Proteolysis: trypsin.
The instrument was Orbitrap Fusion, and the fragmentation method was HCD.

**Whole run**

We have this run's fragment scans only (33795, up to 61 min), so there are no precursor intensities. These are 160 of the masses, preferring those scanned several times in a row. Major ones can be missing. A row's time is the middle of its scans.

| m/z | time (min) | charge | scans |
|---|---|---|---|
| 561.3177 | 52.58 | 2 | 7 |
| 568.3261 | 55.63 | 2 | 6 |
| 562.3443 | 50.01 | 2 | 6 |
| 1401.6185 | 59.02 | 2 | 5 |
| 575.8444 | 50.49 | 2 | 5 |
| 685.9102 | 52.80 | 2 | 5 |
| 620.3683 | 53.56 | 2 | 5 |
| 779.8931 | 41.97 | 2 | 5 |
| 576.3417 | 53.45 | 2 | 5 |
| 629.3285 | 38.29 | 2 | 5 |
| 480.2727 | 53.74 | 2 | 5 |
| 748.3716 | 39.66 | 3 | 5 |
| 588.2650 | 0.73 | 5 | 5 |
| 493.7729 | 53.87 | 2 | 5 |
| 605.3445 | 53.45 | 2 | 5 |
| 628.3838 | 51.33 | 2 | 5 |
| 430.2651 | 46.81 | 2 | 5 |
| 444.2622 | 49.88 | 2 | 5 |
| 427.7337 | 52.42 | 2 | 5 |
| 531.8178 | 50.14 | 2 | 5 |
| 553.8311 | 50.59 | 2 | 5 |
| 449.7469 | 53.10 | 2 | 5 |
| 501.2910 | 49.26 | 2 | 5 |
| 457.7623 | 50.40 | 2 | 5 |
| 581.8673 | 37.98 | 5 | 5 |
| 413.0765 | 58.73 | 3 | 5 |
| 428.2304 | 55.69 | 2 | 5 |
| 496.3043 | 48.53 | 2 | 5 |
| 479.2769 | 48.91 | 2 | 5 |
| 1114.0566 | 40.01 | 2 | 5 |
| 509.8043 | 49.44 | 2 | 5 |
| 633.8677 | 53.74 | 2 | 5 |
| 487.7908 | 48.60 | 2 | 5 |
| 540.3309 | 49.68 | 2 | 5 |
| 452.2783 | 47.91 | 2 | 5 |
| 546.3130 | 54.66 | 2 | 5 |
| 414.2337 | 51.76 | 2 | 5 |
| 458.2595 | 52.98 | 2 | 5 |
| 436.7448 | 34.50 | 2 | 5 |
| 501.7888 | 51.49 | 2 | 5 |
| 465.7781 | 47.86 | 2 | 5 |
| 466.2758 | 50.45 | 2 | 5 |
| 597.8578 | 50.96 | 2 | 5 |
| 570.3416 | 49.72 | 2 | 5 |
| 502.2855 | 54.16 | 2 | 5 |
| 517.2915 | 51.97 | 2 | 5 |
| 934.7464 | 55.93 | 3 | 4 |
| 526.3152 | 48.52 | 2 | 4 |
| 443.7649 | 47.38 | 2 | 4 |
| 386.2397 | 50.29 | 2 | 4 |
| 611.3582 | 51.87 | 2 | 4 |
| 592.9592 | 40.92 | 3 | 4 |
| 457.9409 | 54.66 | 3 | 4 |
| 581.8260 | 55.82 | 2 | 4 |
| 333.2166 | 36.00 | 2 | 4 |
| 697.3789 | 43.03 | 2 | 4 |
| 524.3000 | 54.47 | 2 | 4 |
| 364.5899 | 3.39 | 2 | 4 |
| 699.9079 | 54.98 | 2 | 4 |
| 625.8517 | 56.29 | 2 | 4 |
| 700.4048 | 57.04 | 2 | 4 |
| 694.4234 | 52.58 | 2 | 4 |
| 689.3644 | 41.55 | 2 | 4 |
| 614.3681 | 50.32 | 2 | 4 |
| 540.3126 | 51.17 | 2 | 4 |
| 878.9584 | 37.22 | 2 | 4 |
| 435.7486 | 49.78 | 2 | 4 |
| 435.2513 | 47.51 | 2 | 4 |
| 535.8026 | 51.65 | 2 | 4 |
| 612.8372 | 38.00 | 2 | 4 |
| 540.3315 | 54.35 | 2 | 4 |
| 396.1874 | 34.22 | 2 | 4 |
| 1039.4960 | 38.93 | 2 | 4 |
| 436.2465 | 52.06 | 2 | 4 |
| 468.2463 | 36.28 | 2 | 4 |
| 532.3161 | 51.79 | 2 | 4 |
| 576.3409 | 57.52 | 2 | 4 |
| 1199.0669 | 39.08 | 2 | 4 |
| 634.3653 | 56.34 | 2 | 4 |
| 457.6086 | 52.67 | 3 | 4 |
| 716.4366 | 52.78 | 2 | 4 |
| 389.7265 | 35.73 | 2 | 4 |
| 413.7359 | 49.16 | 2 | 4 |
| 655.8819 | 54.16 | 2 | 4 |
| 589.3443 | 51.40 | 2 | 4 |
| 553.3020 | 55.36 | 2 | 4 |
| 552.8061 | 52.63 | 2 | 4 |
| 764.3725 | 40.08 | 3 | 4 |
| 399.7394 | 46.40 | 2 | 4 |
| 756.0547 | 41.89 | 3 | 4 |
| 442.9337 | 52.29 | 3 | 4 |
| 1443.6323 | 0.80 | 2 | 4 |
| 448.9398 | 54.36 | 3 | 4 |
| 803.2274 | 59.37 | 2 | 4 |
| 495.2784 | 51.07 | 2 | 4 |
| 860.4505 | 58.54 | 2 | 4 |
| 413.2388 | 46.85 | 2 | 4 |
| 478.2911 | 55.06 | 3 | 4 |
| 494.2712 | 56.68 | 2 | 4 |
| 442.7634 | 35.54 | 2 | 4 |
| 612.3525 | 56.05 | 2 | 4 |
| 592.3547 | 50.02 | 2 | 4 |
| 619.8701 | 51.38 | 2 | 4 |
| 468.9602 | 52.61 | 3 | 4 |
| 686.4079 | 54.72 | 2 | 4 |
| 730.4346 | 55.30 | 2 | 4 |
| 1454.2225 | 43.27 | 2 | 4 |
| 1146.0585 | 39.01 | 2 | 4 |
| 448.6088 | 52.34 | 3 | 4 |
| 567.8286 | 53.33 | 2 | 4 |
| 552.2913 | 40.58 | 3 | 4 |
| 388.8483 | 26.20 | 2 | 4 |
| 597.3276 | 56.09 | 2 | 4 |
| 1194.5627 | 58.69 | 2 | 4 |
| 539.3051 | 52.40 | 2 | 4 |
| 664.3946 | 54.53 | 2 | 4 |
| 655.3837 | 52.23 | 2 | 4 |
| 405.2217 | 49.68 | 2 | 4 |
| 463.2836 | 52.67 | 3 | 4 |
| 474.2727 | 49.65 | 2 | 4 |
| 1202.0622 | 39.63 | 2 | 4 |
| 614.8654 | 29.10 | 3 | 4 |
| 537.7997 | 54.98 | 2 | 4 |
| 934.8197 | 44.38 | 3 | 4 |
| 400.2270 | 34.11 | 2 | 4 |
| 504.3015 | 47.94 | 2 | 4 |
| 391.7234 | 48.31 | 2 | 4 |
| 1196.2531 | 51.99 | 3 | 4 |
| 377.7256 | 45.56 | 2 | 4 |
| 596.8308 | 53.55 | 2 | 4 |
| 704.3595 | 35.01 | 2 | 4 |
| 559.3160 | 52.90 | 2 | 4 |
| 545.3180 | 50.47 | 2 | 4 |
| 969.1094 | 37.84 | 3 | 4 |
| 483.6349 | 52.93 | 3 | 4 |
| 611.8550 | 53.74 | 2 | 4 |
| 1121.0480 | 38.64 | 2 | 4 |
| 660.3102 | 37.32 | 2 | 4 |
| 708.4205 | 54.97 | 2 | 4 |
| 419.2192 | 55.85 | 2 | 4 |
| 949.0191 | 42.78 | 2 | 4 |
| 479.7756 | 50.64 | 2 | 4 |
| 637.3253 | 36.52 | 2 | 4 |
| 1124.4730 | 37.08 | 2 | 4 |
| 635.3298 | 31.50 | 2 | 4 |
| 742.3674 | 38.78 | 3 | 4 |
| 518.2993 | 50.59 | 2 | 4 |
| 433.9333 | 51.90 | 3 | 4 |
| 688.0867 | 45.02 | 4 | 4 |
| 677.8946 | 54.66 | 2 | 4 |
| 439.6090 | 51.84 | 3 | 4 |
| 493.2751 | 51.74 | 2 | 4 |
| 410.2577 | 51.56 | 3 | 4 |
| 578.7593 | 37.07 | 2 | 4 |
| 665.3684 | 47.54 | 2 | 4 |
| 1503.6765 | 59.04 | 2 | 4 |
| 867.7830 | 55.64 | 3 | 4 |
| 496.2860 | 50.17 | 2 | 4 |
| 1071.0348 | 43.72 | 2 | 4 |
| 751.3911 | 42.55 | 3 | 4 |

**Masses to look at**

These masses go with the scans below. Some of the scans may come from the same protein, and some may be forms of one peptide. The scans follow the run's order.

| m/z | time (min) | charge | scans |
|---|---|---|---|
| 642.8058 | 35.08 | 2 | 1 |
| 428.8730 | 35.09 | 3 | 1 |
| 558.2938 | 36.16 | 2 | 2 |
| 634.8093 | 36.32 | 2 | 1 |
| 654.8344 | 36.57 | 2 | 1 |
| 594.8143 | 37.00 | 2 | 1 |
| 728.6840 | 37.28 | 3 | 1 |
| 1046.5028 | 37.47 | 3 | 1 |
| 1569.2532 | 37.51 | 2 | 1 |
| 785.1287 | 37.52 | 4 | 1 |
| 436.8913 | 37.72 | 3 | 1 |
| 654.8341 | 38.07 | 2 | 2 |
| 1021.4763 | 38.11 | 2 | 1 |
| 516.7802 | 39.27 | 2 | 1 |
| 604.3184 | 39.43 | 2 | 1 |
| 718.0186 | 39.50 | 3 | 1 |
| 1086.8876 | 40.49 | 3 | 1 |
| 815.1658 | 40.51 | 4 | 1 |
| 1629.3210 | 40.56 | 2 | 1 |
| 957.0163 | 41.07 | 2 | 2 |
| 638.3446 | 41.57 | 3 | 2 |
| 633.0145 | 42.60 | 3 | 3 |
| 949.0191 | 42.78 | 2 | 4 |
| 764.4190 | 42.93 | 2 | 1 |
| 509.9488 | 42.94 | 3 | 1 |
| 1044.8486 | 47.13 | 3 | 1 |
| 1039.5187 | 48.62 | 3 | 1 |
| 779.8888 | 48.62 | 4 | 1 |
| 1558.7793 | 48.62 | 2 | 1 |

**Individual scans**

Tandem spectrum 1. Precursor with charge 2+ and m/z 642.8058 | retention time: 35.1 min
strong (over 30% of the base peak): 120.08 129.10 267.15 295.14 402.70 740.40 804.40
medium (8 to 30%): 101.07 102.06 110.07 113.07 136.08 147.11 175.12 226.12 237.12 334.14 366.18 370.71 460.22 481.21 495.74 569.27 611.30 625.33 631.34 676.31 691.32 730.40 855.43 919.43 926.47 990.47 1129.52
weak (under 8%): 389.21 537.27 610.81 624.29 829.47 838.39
Likeliest peptide: FFADPEM[Oxidation]QRK - very high
Marked peaks: Q immonium (101.07), E immonium (102.06), F immonium (120.08), y1-H2O (129.10), y1 (147.11), a2 (267.15), b2 (295.14), int(FAD) (334.14), b3 (366.18), y6-CH4SO^2+ (370.71), y6^2+ (402.70), y7^2+ (460.22), b4 (481.21), y8^2+ (495.74), y9-CH4SO^2+ (537.27), y9^2+ (569.27), parent-CH4SO^2+ (610.81), parent-CH4SO^2+ iso1 (611.30), y6-CH4SO (740.40), y6 (804.40), y7-CH4SO (855.43), y7 (919.43), y8-CH4SO (926.47), y8 (990.47)

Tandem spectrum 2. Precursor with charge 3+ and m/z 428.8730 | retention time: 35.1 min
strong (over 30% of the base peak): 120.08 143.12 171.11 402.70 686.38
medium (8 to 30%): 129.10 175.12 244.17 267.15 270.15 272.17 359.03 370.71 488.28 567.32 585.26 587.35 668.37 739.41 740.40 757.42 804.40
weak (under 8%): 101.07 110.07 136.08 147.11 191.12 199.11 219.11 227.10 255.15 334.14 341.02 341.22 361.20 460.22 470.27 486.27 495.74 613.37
The same neutral mass as scan 1, at another charge and at about the same time. Shared peaks include that scan's y1, y6, y6^2+, y7^2+ and y8^2+.
Likeliest peptide: FFADPEM[Oxidation]QRK - high
Marked peaks: Q immonium (101.07), F immonium (120.08), y1-H2O (129.10), y1 (147.11), a2 (267.15), int(FAD) (334.14), y6-CH4SO^2+ (370.71), y6^2+ (402.70), y7^2+ (460.22), y8^2+ (495.74), y6-CH4SO (740.40), y6 (804.40)

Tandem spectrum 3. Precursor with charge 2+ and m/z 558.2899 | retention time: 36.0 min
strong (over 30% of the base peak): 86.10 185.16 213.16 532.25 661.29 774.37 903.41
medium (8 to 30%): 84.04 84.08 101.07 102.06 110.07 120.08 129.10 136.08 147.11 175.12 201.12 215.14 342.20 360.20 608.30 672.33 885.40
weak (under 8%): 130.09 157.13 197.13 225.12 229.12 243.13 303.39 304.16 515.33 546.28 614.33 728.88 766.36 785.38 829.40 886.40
Likeliest peptide: LVELEGDNAR - very high
Marked peaks: E-H2O immonium (84.04), L/I immonium (86.10), E immonium (102.06), y1 (175.12), a2 (185.16), int(VE-CO) (201.12), b2 (213.16), int(EL-CO) (215.14), int(EL-H2O) (225.12), int(VE) (229.12), int(EL) (243.13), b3 (342.20), y3 (360.20), y5 (532.25), y6 (661.29), y7 (774.37), y8-H2O (885.40), y8-NH3 (886.40), y8 (903.41)

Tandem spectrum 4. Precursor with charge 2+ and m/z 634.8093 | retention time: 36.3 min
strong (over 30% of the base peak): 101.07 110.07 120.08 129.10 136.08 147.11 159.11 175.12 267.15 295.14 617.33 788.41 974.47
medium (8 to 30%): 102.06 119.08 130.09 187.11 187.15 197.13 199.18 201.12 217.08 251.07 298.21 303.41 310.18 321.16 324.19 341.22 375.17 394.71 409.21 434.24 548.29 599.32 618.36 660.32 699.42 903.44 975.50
Against scan 1, the neutral mass is about 15.99 Da lighter. The peaks in common include that scan's b2 and y1. Shifted by that mass, divided by the ion's charge: scan 1's y6 to 788.41, y6^2+ to 394.71, y7 to 903.44, y8 to 974.47.
Likeliest peptide: FFADPEMQRK - high
Marked peaks: Q immonium (101.07), E immonium (102.06), F immonium (120.08), y1-H2O (129.10), y1-NH3 (130.09), y1 (147.11), a2 (267.15), b2 (295.14), y6^2+ (394.71), y6 (788.41), y7 (903.44), y8 (974.47)

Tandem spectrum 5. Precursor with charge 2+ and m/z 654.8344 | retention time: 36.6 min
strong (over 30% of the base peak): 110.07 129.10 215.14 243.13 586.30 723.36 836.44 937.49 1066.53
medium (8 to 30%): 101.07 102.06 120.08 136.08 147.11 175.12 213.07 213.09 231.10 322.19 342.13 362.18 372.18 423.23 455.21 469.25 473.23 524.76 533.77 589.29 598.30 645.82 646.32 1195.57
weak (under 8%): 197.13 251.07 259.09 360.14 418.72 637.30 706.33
Likeliest peptide: LEETLHYTFR - very high
Marked peaks: E immonium (102.06), H immonium (110.07), F immonium (120.08), Y immonium (136.08), y1 (175.12), int(ET-H2O) (213.09), a2 (215.14), int(ET) (231.10), b2 (243.13), int(EE) (259.09), y2 (322.19), int(EET-H2O) (342.13), int(EET) (360.14), b3 (372.18), y6^2+ (418.72), y3 (423.23), b4-H2O (455.21), y7^2+ (469.25), b4 (473.23), y8-H2O^2+ (524.76), y8^2+ (533.77), y9-H2O^2+ (589.29), y9^2+ (598.30), parent-H2O^2+ (645.82), parent-NH3^2+ (646.32), y5-NH3 (706.33), y6 (836.44), y7 (937.49), y8 (1066.53), y9 (1195.57)

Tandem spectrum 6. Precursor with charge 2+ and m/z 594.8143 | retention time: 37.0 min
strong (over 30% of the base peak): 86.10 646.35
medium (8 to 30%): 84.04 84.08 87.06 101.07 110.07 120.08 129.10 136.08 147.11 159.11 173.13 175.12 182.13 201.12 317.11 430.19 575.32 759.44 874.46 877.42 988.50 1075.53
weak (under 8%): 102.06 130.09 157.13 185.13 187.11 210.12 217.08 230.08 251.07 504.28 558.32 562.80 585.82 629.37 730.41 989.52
Likeliest peptide: ISNDLAATVER - very high
Marked peaks: E-H2O immonium (84.04), L/I immonium (86.10), N immonium (87.06), E immonium (102.06), int(LA-CO) (157.13), a2 (173.13), y1 (175.12), int(LA) (185.13), b2 (201.12), int(ND) (230.08), int(SND) (317.11), b4 (430.19), y4 (504.28), y5 (575.32), y6 (646.35), y7 (759.44), y8 (874.46), y9 (988.50), y10 (1075.53)

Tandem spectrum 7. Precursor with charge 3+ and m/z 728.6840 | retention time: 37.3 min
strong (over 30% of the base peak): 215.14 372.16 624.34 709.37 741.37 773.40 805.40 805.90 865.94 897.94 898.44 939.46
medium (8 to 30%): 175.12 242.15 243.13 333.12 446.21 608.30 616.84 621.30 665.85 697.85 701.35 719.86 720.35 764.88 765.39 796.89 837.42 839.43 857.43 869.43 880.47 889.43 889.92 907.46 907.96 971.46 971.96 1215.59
Likeliest peptide: ELM[Oxidation]GQQSM[Oxidation]PNRPNYIAFR - very high
Marked peaks: y1 (175.12), a2 (215.14), b2 (243.13), int(M[Oxidation]GQ) (333.12), b3-H2O (372.16), int(LM[Oxidation]GQ) (446.21), y10^2+ (624.34), y11-CH4SO^2+ (665.85), y11^2+ (697.85), y12-CH4SO^2+ (709.37), y12^2+ (741.37), y13-CH4SO^2+ (773.40), y13-NH3^2+ (796.89), y13^2+ (805.40), y13^2+ iso1 (805.90), y15-CH4SO^2+ (865.94), y14^2+ (869.43), y7 (880.47), y15^2+ (897.94), y15^2+ iso1 (898.44), y16-CH4SO^2+ (939.46), y16^2+ (971.46), y16^2+ iso1 (971.96)

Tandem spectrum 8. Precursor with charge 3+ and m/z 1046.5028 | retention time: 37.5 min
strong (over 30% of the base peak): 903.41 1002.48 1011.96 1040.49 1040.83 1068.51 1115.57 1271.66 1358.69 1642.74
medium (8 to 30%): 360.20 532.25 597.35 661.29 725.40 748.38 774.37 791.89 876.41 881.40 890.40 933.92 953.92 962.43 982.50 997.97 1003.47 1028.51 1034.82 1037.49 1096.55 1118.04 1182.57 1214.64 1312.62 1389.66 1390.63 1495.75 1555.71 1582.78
Relative to scan 3, the neutral mass is about 2021.92 Da heavier. The peaks in common include scan 3's y3, y5, y6, y7 and y8.
Likeliest peptide: RAANALQQENSENESHSGVLVELEGDNAR - very high
Marked peaks: y3 (360.20), y5 (532.25), b6 (597.35), y6 (661.29), b7 (725.40), y14^2+ (748.38), y7 (774.37), y15^2+ (791.89), b16-H2O^2+ (881.40), b16^2+ (890.40), y8 (903.41), b17^2+ (933.92), b18-NH3^2+ (953.92), b18^2+ (962.43), b9 (982.50), y9 (1002.48), b19^2+ (1011.96), parent-H2O^3+ (1040.49), parent-NH3^3+ (1040.83), b20^2+ (1068.51), b10 (1096.55), y10 (1115.57), b21^2+ (1118.04), b22^2+ (1182.57), y11 (1214.64), y12 (1271.66), b12 (1312.62), y13 (1358.69), b26^2+ (1389.66), y14 (1495.75), b14 (1555.71), y15 (1582.78), b15 (1642.74)

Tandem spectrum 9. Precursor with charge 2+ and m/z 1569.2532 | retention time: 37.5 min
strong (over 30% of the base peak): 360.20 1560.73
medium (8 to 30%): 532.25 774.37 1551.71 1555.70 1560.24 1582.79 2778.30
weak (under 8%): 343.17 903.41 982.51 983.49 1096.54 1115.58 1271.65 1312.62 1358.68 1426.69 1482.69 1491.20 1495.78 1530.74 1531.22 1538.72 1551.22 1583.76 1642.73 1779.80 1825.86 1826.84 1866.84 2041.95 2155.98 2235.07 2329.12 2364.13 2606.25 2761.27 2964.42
The same neutral mass as scan 8, in a different charge state and at about the same time. The peaks in common include that scan's y5, y7, y8, y10, y12, y13, y14 and y15.
Likeliest peptide: RAANALQQENSENESHSGVLVELEGDNAR - very high
Marked peaks: y3-NH3 (343.17), y3 (360.20), y5 (532.25), y7 (774.37), y8 (903.41), b9 (982.51), b10 (1096.54), y10 (1115.58), y12 (1271.65), b12 (1312.62), y13 (1358.68), b13 (1426.69), y28-NH3^2+ (1482.69), y28^2+ (1491.20), y14 (1495.78), b14 (1555.70), parent-H2O^2+ (1560.24), parent-NH3^2+ (1560.73), y15 (1582.79), b15 (1642.73), b16 (1779.80), y17 (1825.86), b17 (1866.84), y19 (2041.95), y20 (2155.98), b21 (2235.07), b22 (2364.13), b24 (2606.25), b26-NH3 (2761.27), b26 (2778.30)

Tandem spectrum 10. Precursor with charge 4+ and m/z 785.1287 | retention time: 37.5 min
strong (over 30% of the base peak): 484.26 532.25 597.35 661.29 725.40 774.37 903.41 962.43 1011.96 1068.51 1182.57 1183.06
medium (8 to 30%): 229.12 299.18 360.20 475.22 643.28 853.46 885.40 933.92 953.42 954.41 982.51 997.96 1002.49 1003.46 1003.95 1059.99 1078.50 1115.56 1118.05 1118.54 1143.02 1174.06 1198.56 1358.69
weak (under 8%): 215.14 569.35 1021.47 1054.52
Same neutral mass as scan 8, in a different charge state and at about the same time. Recurring here: scan 8's y3, y5, y6, y7, y8, y9, y10 and y13.
Likeliest peptide: RAANALQQENSENESHSGVLVELEGDNAR - very high
Marked peaks: int(VE) (229.12), b6^2+ (299.18), y3 (360.20), y4 (475.22), b5 (484.26), y5 (532.25), a6 (569.35), b6 (597.35), y6-H2O (643.28), y6 (661.29), b7 (725.40), y7 (774.37), b8 (853.46), y8 (903.41), b17^2+ (933.92), b18-H2O^2+ (953.42), b18^2+ (962.43), b9 (982.51), y9 (1002.49), b19^2+ (1011.96), y19^2+ (1021.47), b20-NH3^2+ (1059.99), b20^2+ (1068.51), y20^2+ (1078.50), y10 (1115.56), y21^2+ (1143.02), b22-NH3^2+ (1174.06), y13 (1358.69)

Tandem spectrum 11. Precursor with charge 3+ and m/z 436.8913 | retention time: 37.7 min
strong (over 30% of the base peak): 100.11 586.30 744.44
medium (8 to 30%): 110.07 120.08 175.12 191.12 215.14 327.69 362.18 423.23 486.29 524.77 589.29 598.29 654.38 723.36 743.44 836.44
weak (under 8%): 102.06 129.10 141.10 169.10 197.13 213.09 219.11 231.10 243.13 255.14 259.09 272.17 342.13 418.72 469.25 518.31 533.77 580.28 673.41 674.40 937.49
Same neutral mass as scan 5, in a different charge state. Shared peaks include that scan's y1, y3, y6, y6^2+, y7, y7^2+, y8^2+ and y9^2+.
Likeliest peptide: LEETLHYTFR - very high
Marked peaks: E immonium (102.06), H immonium (110.07), F immonium (120.08), y1 (175.12), int(ET-H2O) (213.09), a2 (215.14), int(ET) (231.10), b2 (243.13), int(EE) (259.09), b6^2+ (362.18), y6^2+ (418.72), y3 (423.23), y7^2+ (469.25), y8-H2O^2+ (524.77), y8^2+ (533.77), b5 (586.30), y9-H2O^2+ (589.29), y9^2+ (598.29), b6 (723.36), y6 (836.44), y7 (937.49)

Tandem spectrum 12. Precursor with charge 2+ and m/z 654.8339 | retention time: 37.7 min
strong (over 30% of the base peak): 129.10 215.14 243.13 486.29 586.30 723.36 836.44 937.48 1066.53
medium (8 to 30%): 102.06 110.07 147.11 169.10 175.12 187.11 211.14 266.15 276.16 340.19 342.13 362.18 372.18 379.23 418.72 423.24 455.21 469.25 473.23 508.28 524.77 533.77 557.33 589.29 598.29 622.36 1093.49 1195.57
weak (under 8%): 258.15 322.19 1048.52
Same precursor as scan 5. Shared peaks include that scan's y6, y6^2+, y7, y7^2+, y8, y8^2+, y9 and y9^2+.
Likeliest peptide: LEETLHYTFR - very high
Marked peaks: E immonium (102.06), H immonium (110.07), y1 (175.12), a2 (215.14), b2 (243.13), y2 (322.19), b6^2+ (362.18), b3 (372.18), y6^2+ (418.72), y3 (423.24), b4-H2O (455.21), y7^2+ (469.25), b4 (473.23), y8-H2O^2+ (524.77), y8^2+ (533.77), b5 (586.30), y9-H2O^2+ (589.29), y9^2+ (598.29), b6 (723.36), y6 (836.44), y7 (937.48), y8-H2O (1048.52), y8 (1066.53), y9 (1195.57)

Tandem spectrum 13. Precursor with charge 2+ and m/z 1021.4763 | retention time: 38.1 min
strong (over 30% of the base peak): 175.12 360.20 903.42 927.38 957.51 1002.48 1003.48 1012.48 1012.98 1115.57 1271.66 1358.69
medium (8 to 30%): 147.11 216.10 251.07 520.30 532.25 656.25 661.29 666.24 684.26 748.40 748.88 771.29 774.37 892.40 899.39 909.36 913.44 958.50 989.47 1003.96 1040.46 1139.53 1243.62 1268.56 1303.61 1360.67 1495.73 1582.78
Compared with scan 3, this peptide measures about 926.37 Da heavier. Recurring here: scan 3's y1, y3, y5, y6, y7 and y8. Shifted by that mass: scan 3's b2 to 1139.53 (b11 here), b3 to 1268.56 (b12 here).
Likeliest peptide: SENESHSGVLVELEGDNAR - very high
Marked peaks: y1 (175.12), y3 (360.20), y5 (532.25), y6 (661.29), b6 (684.26), b7 (771.29), y7 (774.37), a9 (899.39), y8 (903.42), b9-H2O (909.36), y17^2+ (913.44), b9 (927.38), y9 (1002.48), parent-H2O^2+ (1012.48), parent-H2O^2+ iso1 (1012.98), b10 (1040.46), y10 (1115.57), b11 (1139.53), b12 (1268.56), y12 (1271.66), y13 (1358.69), y15 (1582.78)

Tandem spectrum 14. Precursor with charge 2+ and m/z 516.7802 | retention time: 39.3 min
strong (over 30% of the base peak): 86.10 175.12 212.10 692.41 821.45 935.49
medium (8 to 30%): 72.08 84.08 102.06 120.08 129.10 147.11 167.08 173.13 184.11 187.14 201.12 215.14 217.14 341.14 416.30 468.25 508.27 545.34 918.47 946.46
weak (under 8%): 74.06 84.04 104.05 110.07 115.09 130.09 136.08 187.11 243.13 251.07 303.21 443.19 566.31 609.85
Likeliest peptide: PNEFEIKR - very high
Marked peaks: E-H2O immonium (84.04), K-NH3 immonium (84.08), L/I immonium (86.10), E immonium (102.06), F immonium (120.08), y1 (175.12), a2 (184.11), b2 (212.10), int(EI-CO) (215.14), int(EI) (243.13), y2 (303.21), b3 (341.14), y3 (416.30), y7^2+ (468.25), parent-NH3^2+ (508.27), y4 (545.34), y5 (692.41), y6 (821.45), y7-NH3 (918.47), y7 (935.49)

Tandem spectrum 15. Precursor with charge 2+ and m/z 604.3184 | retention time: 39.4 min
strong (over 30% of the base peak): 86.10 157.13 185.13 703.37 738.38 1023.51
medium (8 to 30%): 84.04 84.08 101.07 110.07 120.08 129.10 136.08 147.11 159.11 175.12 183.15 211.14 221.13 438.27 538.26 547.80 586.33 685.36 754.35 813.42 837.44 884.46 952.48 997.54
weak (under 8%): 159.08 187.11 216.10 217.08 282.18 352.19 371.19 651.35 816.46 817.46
Likeliest peptide: AIADVSLAYER - very high
Marked peaks: E-H2O immonium (84.04), L/I immonium (86.10), Y immonium (136.08), a2 (157.13), int(VS-CO) (159.11), y1 (175.12), b2 (185.13), int(VS) (187.11), b4 (371.19), y4 (538.26), y5 (651.35), y6 (738.38), y7 (837.44), y8 (952.48), y9 (1023.51)

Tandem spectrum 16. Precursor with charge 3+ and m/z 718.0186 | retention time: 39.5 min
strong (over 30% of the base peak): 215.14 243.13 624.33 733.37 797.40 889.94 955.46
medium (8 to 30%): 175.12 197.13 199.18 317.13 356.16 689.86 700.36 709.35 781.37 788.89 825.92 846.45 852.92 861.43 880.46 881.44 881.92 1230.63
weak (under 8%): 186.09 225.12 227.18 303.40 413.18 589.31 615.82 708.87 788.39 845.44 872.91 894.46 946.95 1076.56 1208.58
Compared with scan 7, the neutral mass is about 32.00 Da lighter. Recurring here: scan 7's b2, y1, y7 and y10^2+. Moved by the same mass, divided by the ion's charge: that scan's y16^2+ to 955.46.
Likeliest peptide: ELMGQQSMPNRPNYIAFR - very high
Marked peaks: y1 (175.12), int(GQ) (186.09), a2 (215.14), b2-H2O (225.12), b2 (243.13), int(MGQ) (317.13), b3-H2O (356.16), b4-H2O (413.18), y10-NH3^2+ (615.82), y10^2+ (624.33), y11^2+ (689.86), y12^2+ (733.37), y13-H2O^2+ (788.39), y13-NH3^2+ (788.89), y13^2+ (797.40), y14-NH3^2+ (852.92), y14^2+ (861.43), y7 (880.46), y15^2+ (889.94), y16-NH3^2+ (946.95), y16^2+ (955.46), y10-NH3 (1230.63)

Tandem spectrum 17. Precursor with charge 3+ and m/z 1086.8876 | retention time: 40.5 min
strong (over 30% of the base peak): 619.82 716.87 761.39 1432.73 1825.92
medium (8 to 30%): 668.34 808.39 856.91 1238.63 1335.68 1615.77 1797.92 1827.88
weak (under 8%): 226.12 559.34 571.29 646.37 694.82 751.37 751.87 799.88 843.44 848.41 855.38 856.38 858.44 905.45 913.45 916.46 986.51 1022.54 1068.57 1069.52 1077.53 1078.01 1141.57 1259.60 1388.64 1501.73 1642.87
Likeliest peptide: GRGVYLDPQSGEELNPIPPPPQPYQQQPR with an M+1 precursor - very high
Marked peaks: int(PQ) (226.12), y9^2+ (571.29), y10^2+ (619.82), b6 (646.37), y11^2+ (668.34), b13^2+ (694.82), y12^2+ (716.87), b14^2+ (751.37), b14^2+ iso1 (751.87), b7 (761.39), b15-NH3^2+ (799.88), b15^2+ (808.39), b16-NH3^2+ (848.41), b16^2+ (856.91), b8 (858.44), b17^2+ (913.45), y7 (916.46), b9 (986.51), y9 (1141.57), y10 (1238.63), b12 (1259.60), y11 (1335.68), b13 (1388.64), y12 (1432.73), b14 (1501.73), b15 (1615.77), y14 (1642.87), a17 (1797.92), b17 (1825.92)

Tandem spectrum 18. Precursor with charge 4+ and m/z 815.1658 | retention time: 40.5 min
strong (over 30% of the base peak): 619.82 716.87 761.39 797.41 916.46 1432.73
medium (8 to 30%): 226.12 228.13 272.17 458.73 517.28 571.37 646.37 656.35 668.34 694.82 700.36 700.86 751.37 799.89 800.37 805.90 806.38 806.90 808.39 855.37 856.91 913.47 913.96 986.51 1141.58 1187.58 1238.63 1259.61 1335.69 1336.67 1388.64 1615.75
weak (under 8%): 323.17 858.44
Likeliest peptide: GRGVYLDPQSGEELNPIPPPPQPYQQQPR - very high
Marked peaks: int(PQ) (226.12), int(LN) (228.13), y2 (272.17), int(PPQ) (323.17), y7^2+ (458.73), int(PPPPQ) (517.28), y10^2+ (619.82), b6 (646.37), y5 (656.35), y11^2+ (668.34), b13^2+ (694.82), y12^2+ (716.87), b14^2+ (751.37), b7 (761.39), b15-NH3^2+ (799.89), b15^2+ (808.39), b16^2+ (856.91), b8 (858.44), b17^2+ (913.47), y7 (916.46), b9 (986.51), y9 (1141.58), y10 (1238.63), b12 (1259.61), y11 (1335.69), b13 (1388.64), y12 (1432.73), b15 (1615.75)

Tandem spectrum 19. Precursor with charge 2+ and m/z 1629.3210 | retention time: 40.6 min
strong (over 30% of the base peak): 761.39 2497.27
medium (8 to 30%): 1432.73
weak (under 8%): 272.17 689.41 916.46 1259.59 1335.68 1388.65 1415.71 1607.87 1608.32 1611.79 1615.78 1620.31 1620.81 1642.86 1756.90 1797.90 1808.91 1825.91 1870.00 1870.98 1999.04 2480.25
The same neutral mass as scan 18, at another charge and at about the same time. Recurring here: that scan's b7, b12, b13, b15, y2, y7, y11 and y12.
Likeliest peptide: GRGVYLDPQSGEELNPIPPPPQPYQQQPR - high
Marked peaks: y2 (272.17), b7 (761.39), y7 (916.46), b12 (1259.59), y11 (1335.68), b13 (1388.65), y12-NH3 (1415.71), y12 (1432.73), b15 (1615.78), parent-H2O^2+ (1620.31), parent-NH3^2+ (1620.81), y14 (1642.86), y15 (1756.90), a17 (1797.90), b17-NH3 (1808.91), b17 (1825.91), y16 (1870.00), y17 (1999.04), y22-NH3 (2480.25), y22 (2497.27)

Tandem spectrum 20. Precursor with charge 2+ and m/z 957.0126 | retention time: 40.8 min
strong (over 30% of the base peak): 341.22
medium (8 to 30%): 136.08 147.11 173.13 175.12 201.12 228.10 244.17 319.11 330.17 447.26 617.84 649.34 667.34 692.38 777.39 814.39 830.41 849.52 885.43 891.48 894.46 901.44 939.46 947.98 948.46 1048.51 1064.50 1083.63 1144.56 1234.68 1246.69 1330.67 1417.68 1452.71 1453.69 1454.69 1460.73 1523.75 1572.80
Likeliest peptide: not identified

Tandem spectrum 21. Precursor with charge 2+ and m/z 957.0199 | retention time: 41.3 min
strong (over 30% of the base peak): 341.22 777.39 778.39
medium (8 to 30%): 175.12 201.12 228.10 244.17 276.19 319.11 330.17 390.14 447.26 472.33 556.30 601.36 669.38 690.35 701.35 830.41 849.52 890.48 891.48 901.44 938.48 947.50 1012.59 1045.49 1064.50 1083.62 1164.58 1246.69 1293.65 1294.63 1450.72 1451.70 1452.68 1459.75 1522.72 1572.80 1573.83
Likeliest peptide: SIEVTH[Oxidation]FAYPALNLPPK - very low
Marked peaks: b2 (201.12), y2 (244.17), b3 (330.17), y3 (341.22), b14-NH3^2+ (778.39), b7 (830.41), y8 (849.52), b8 (901.44), y9 (1012.59), b9 (1064.50), y10 (1083.62), b14 (1572.80)

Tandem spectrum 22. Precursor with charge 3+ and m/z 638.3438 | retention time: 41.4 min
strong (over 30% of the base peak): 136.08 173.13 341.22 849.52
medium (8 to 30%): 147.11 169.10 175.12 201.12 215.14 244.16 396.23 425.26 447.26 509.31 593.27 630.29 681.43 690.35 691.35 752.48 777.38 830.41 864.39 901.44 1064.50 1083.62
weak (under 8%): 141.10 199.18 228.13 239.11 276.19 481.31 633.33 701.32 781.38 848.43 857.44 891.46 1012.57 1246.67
Likeliest peptide: SIEVTH[Oxidation]FAYPALNLPPK - moderate
Marked peaks: Y immonium (136.08), int(PA-CO) (141.10), y1 (147.11), int(PA) (169.10), a2 (173.13), b2 (201.12), int(LN) (228.13), y2 (244.16), y3 (341.22), int(PALN) (396.23), y8^2+ (425.26), int(PALNL) (509.31), y6 (681.43), b7 (830.41), y15-NH3^2+ (848.43), y8 (849.52), b8 (901.44), y9 (1012.57), b9 (1064.50), y10 (1083.62)

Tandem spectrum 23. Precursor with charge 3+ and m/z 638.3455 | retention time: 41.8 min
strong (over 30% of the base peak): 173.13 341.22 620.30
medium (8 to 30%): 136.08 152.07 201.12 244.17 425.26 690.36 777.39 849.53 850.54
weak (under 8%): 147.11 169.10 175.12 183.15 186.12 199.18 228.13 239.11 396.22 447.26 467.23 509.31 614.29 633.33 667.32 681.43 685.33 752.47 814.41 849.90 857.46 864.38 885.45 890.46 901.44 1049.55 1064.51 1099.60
Likeliest peptide: none found

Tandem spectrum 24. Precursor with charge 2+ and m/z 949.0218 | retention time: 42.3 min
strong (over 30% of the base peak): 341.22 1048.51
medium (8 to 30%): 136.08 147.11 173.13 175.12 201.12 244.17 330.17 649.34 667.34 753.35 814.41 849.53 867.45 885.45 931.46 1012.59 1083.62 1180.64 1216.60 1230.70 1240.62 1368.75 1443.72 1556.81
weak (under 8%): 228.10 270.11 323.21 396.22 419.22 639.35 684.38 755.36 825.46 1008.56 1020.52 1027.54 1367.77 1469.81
Likeliest peptide: SIEVTHFAYPALNLPPK - very high
Marked peaks: Y immonium (136.08), y1 (147.11), a2 (173.13), b2 (201.12), y2 (244.17), y3-H2O (323.21), b3 (330.17), y3 (341.22), int(PALN) (396.22), a6 (639.35), b6-H2O (649.34), b6 (667.34), y12^2+ (684.38), b7 (814.41), y8 (849.53), b8-H2O (867.45), b8 (885.45), y9 (1012.59), a9 (1020.52), b9 (1048.51), y10 (1083.62), b11 (1216.60), y11 (1230.70), b13 (1443.72), b14 (1556.81)

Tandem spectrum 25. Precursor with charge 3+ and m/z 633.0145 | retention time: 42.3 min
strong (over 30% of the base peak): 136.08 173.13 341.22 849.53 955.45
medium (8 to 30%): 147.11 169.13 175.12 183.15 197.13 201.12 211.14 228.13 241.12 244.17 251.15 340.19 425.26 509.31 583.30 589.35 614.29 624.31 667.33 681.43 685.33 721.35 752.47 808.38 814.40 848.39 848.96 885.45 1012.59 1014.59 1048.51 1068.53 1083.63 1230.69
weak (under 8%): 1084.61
Same neutral mass as scan 24, in a different charge state and at about the same time. The peaks in common include scan 24's b9, y1, y2, y3, y8, y9, y10 and y11.
Likeliest peptide: SIEVTHFAYPALNLPPK - very high
Marked peaks: Y immonium (136.08), y1 (147.11), a2 (173.13), int(LP-CO) (183.15), b2 (201.12), int(LP) (211.14), int(LN) (228.13), y2 (244.17), y3 (341.22), y8^2+ (425.26), int(PALNL) (509.31), y6 (681.43), y7 (752.47), b7 (814.40), y15^2+ (848.96), y8 (849.53), b8 (885.45), y9 (1012.59), b9 (1048.51), y10 (1083.63), y11 (1230.69)
Likely interfering peptide: VPLFSPNFSEK [z=2] - b2 (197.13), y6 (721.35), y7 (808.38), y8 (955.45), y9 (1068.53)

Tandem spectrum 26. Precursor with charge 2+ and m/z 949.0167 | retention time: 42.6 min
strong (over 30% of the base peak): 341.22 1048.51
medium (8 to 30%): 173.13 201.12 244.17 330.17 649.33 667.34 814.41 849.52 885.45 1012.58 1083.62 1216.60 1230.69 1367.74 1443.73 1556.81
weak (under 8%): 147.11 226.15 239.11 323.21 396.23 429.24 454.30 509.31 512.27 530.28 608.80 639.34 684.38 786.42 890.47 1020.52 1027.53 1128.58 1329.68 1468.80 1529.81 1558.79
The same neutral mass as scan 25, at another charge and at about the same time. Shared peaks include that scan's b9, y1, y2, y3, y8, y9, y10 and y11.
Likeliest peptide: SIEVTHFAYPALNLPPK - very high
Marked peaks: y1 (147.11), a2 (173.13), b2 (201.12), y2-H2O (226.15), int(TH) (239.11), y2 (244.17), y3-H2O (323.21), b3 (330.17), y3 (341.22), int(PALN) (396.23), b4 (429.24), y4 (454.30), int(PALNL) (509.31), b5-H2O (512.27), b5 (530.28), b11^2+ (608.80), a6 (639.34), b6-H2O (649.33), b6 (667.34), y12^2+ (684.38), a7 (786.42), b7 (814.41), y8 (849.52), b8 (885.45), y9 (1012.58), a9 (1020.52), b9 (1048.51), y10 (1083.62), b11 (1216.60), y11 (1230.69), b12 (1329.68), y12 (1367.74), b13 (1443.73), y13 (1468.80), b14 (1556.81)

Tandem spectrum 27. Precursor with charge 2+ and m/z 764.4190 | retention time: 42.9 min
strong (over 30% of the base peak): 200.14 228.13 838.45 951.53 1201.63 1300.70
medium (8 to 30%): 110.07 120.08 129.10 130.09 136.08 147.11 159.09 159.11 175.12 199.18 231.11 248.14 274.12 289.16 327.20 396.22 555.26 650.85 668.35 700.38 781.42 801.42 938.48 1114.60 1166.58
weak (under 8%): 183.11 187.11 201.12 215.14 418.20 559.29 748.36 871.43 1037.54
Likeliest peptide: NLVSYLGILHENR - very high
Marked peaks: H immonium (110.07), Y immonium (136.08), int(VS-CO) (159.11), y1 (175.12), int(VS) (187.11), a2 (200.14), b2 (228.13), y2 (289.16), b3 (327.20), b4-H2O (396.22), y3 (418.20), y4 (555.26), b5-H2O (559.29), y11^2+ (650.85), y5 (668.35), y7 (838.45), y8 (951.53), y9 (1114.60), y10 (1201.63), y11 (1300.70)

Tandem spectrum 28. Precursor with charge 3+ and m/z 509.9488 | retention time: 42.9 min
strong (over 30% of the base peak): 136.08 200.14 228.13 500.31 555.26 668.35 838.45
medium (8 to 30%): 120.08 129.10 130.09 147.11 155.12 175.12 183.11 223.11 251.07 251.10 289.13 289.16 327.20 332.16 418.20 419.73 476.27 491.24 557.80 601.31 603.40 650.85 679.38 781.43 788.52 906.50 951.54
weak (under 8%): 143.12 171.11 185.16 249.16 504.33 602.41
Same neutral mass as scan 27, at another charge and at about the same time. Recurring here: scan 27's y1, y2, y3, y4, y5, y7, y8 and y11^2+.
Likeliest peptide: NLVSYLGILHENR - very high
Marked peaks: Y immonium (136.08), int(LG-CO) (143.12), int(LG) (171.11), y1 (175.12), a2 (200.14), int(SY-CO) (223.11), b2 (228.13), int(SY) (251.10), y2 (289.16), b3 (327.20), y3 (418.20), y7^2+ (419.73), y8^2+ (476.27), y4 (555.26), y9^2+ (557.80), y10^2+ (601.31), y11^2+ (650.85), y5 (668.35), y6 (781.43), y7 (838.45), y8 (951.54)

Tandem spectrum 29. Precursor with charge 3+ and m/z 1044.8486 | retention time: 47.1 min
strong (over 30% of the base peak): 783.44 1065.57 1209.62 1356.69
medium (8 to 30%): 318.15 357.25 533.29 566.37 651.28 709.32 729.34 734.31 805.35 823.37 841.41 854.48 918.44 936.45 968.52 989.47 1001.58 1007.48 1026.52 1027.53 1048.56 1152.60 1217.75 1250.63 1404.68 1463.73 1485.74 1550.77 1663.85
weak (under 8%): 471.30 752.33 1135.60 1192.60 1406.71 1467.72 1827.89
Likeliest peptide: GLM[Oxidation]FDATAIAINAGDGLEFGSPNAPNTNPLK - very high
Marked peaks: b3 (318.15), y3 (357.25), y4 (471.30), y10^2+ (533.29), b6 (651.28), b7-H2O (734.31), b7 (752.33), y7 (783.44), b8-H2O (805.35), b8 (823.37), y8 (854.48), b9-H2O (918.44), b9 (936.45), y9 (968.52), b10-H2O (989.47), b10 (1007.48), y10-NH3 (1048.56), y10 (1065.57), y11 (1152.60), y12-NH3 (1192.60), y12 (1209.62), y13 (1356.69), y14-H2O (1467.72), y14 (1485.74), y18 (1827.89)

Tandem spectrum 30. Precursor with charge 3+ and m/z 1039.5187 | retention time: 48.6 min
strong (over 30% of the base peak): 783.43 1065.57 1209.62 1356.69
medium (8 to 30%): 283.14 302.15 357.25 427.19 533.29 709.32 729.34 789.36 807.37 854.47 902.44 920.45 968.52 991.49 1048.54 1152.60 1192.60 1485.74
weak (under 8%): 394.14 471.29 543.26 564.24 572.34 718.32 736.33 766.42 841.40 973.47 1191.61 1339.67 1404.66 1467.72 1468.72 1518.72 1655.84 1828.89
Against scan 29, this peptide measures about 15.99 Da lighter. Shared peaks include scan 29's y8, y9, y10, y10^2+, y11, y12, y13 and y14. Shifted by that mass: scan 29's b3 to 302.15, b7 to 736.33, b8 to 807.37, b9 to 920.45, b10 to 991.49.
Likeliest peptide: GLMFDATAIAINAGDGLEFGSPNAPNTNPLK - very high
Marked peaks: int(PNA) (283.14), b3 (302.15), y3 (357.25), int(MFD) (394.14), y4 (471.29), y10^2+ (533.29), b5 (564.24), y5 (572.34), b7-H2O (718.32), b7 (736.33), y7-NH3 (766.42), y7 (783.43), b8-H2O (789.36), b8 (807.37), y8 (854.47), b9-H2O (902.44), b9 (920.45), y9 (968.52), b10-H2O (973.47), b10 (991.49), y10-NH3 (1048.54), y10 (1065.57), y11 (1152.60), y12-H2O (1191.61), y12-NH3 (1192.60), y12 (1209.62), y13-NH3 (1339.67), y13 (1356.69), y14-H2O (1467.72), y14-NH3 (1468.72), y14 (1485.74), b16 (1518.72), y16 (1655.84)

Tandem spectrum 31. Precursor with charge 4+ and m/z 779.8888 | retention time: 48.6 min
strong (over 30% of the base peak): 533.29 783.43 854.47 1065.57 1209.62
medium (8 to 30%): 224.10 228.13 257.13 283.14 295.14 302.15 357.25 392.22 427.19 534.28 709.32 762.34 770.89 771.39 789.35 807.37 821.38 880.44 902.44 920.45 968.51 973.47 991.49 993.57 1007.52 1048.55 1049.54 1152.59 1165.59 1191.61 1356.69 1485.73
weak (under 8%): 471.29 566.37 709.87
Same neutral mass as scan 30, in a different charge state and at about the same time. The peaks in common include scan 30's y8, y9, y10, y10^2+, y11, y12, y13 and y14.
Likeliest peptide: GLMFDATAIAINAGDGLEFGSPNAPNTNPLK - high
Marked peaks: int(IN) (228.13), int(PNA) (283.14), b3 (302.15), y3 (357.25), y7^2+ (392.22), int(PNTN) (427.19), y4 (471.29), y10^2+ (533.29), y7 (783.43), b8-H2O (789.35), b8 (807.37), y8 (854.47), b9-H2O (902.44), b9 (920.45), y9 (968.51), b10-H2O (973.47), b10 (991.49), y10-NH3 (1048.55), y10-NH3 iso1 (1049.54), y10 (1065.57), y11 (1152.59), y12-H2O (1191.61), y12 (1209.62), y13 (1356.69), y14 (1485.73)

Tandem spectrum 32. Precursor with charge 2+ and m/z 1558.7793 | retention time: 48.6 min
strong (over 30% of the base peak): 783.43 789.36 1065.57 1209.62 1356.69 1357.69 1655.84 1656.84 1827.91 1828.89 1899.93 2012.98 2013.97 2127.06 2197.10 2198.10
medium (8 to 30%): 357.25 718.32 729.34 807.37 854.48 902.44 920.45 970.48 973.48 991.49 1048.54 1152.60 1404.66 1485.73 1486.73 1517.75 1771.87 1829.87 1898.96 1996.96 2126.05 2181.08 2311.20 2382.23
The same neutral mass as scan 30, in a different charge state and at about the same time. The peaks in common include that scan's y7, y8, y10, y11, y12, y13, y14 and y16.
Likeliest peptide: GLMFDATAIAINAGDGLEFGSPNAPNTNPLK - very high
Marked peaks: y3 (357.25), b7-H2O (718.32), y7 (783.43), b8-H2O (789.36), b8 (807.37), y8 (854.48), b9-H2O (902.44), b9 (920.45), b10-H2O (973.48), b10 (991.49), y10-NH3 (1048.54), y10 (1065.57), y11 (1152.60), y12 (1209.62), y13 (1356.69), y13 iso1 (1357.69), y14 (1485.73), y14 iso1 (1486.73), y16 (1655.84), y16 iso1 (1656.84), y18 (1827.91), y20 (2012.98), y20 iso1 (2013.97), y21 (2126.05), y21 iso1 (2127.06), y22 (2197.10)

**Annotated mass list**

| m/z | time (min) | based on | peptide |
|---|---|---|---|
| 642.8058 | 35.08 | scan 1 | FFADPEM[Oxidation]QRK |
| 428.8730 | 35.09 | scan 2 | FFADPEM[Oxidation]QRK |
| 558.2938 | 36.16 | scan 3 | LVELEGDNAR |
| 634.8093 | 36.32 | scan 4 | FFADPEMQRK |
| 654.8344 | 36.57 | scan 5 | LEETLHYTFR |
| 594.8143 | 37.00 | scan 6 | ISNDLAATVER |
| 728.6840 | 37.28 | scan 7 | ELM[Oxidation]GQQSM[Oxidation]PNRPNYIAFR |
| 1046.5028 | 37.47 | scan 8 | RAANALQQENSENESHSGVLVELEGDNAR |
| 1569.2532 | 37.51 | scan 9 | RAANALQQENSENESHSGVLVELEGDNAR |
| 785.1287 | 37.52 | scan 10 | RAANALQQENSENESHSGVLVELEGDNAR |
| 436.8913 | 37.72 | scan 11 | LEETLHYTFR |
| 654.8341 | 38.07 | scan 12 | LEETLHYTFR |
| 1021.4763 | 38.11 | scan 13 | SENESHSGVLVELEGDNAR |
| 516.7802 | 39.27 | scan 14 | PNEFEIKR |
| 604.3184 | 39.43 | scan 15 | AIADVSLAYER |
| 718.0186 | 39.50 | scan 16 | ELMGQQSMPNRPNYIAFR |
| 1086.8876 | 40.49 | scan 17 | GRGVYLDPQSGEELNPIPPPPQPYQQQPR with an M+1 precursor |
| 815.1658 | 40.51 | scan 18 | GRGVYLDPQSGEELNPIPPPPQPYQQQPR |
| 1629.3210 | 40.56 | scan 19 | GRGVYLDPQSGEELNPIPPPPQPYQQQPR |
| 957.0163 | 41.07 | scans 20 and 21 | SIEVTH[Oxidation]FAYPALNLPPK (only a guess) |
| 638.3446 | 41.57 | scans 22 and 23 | SIEVTH[Oxidation]FAYPALNLPPK (uncertain) |
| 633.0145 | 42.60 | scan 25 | SIEVTHFAYPALNLPPK |
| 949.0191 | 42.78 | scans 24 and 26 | SIEVTHFAYPALNLPPK |
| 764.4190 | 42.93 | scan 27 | NLVSYLGILHENR |
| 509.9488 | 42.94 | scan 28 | NLVSYLGILHENR |
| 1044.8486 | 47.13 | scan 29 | GLM[Oxidation]FDATAIAINAGDGLEFGSPNAPNTNPLK |
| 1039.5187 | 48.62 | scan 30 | GLMFDATAIAINAGDGLEFGSPNAPNTNPLK |
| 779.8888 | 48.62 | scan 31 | GLMFDATAIAINAGDGLEFGSPNAPNTNPLK |
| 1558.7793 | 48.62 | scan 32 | GLMFDATAIAINAGDGLEFGSPNAPNTNPLK |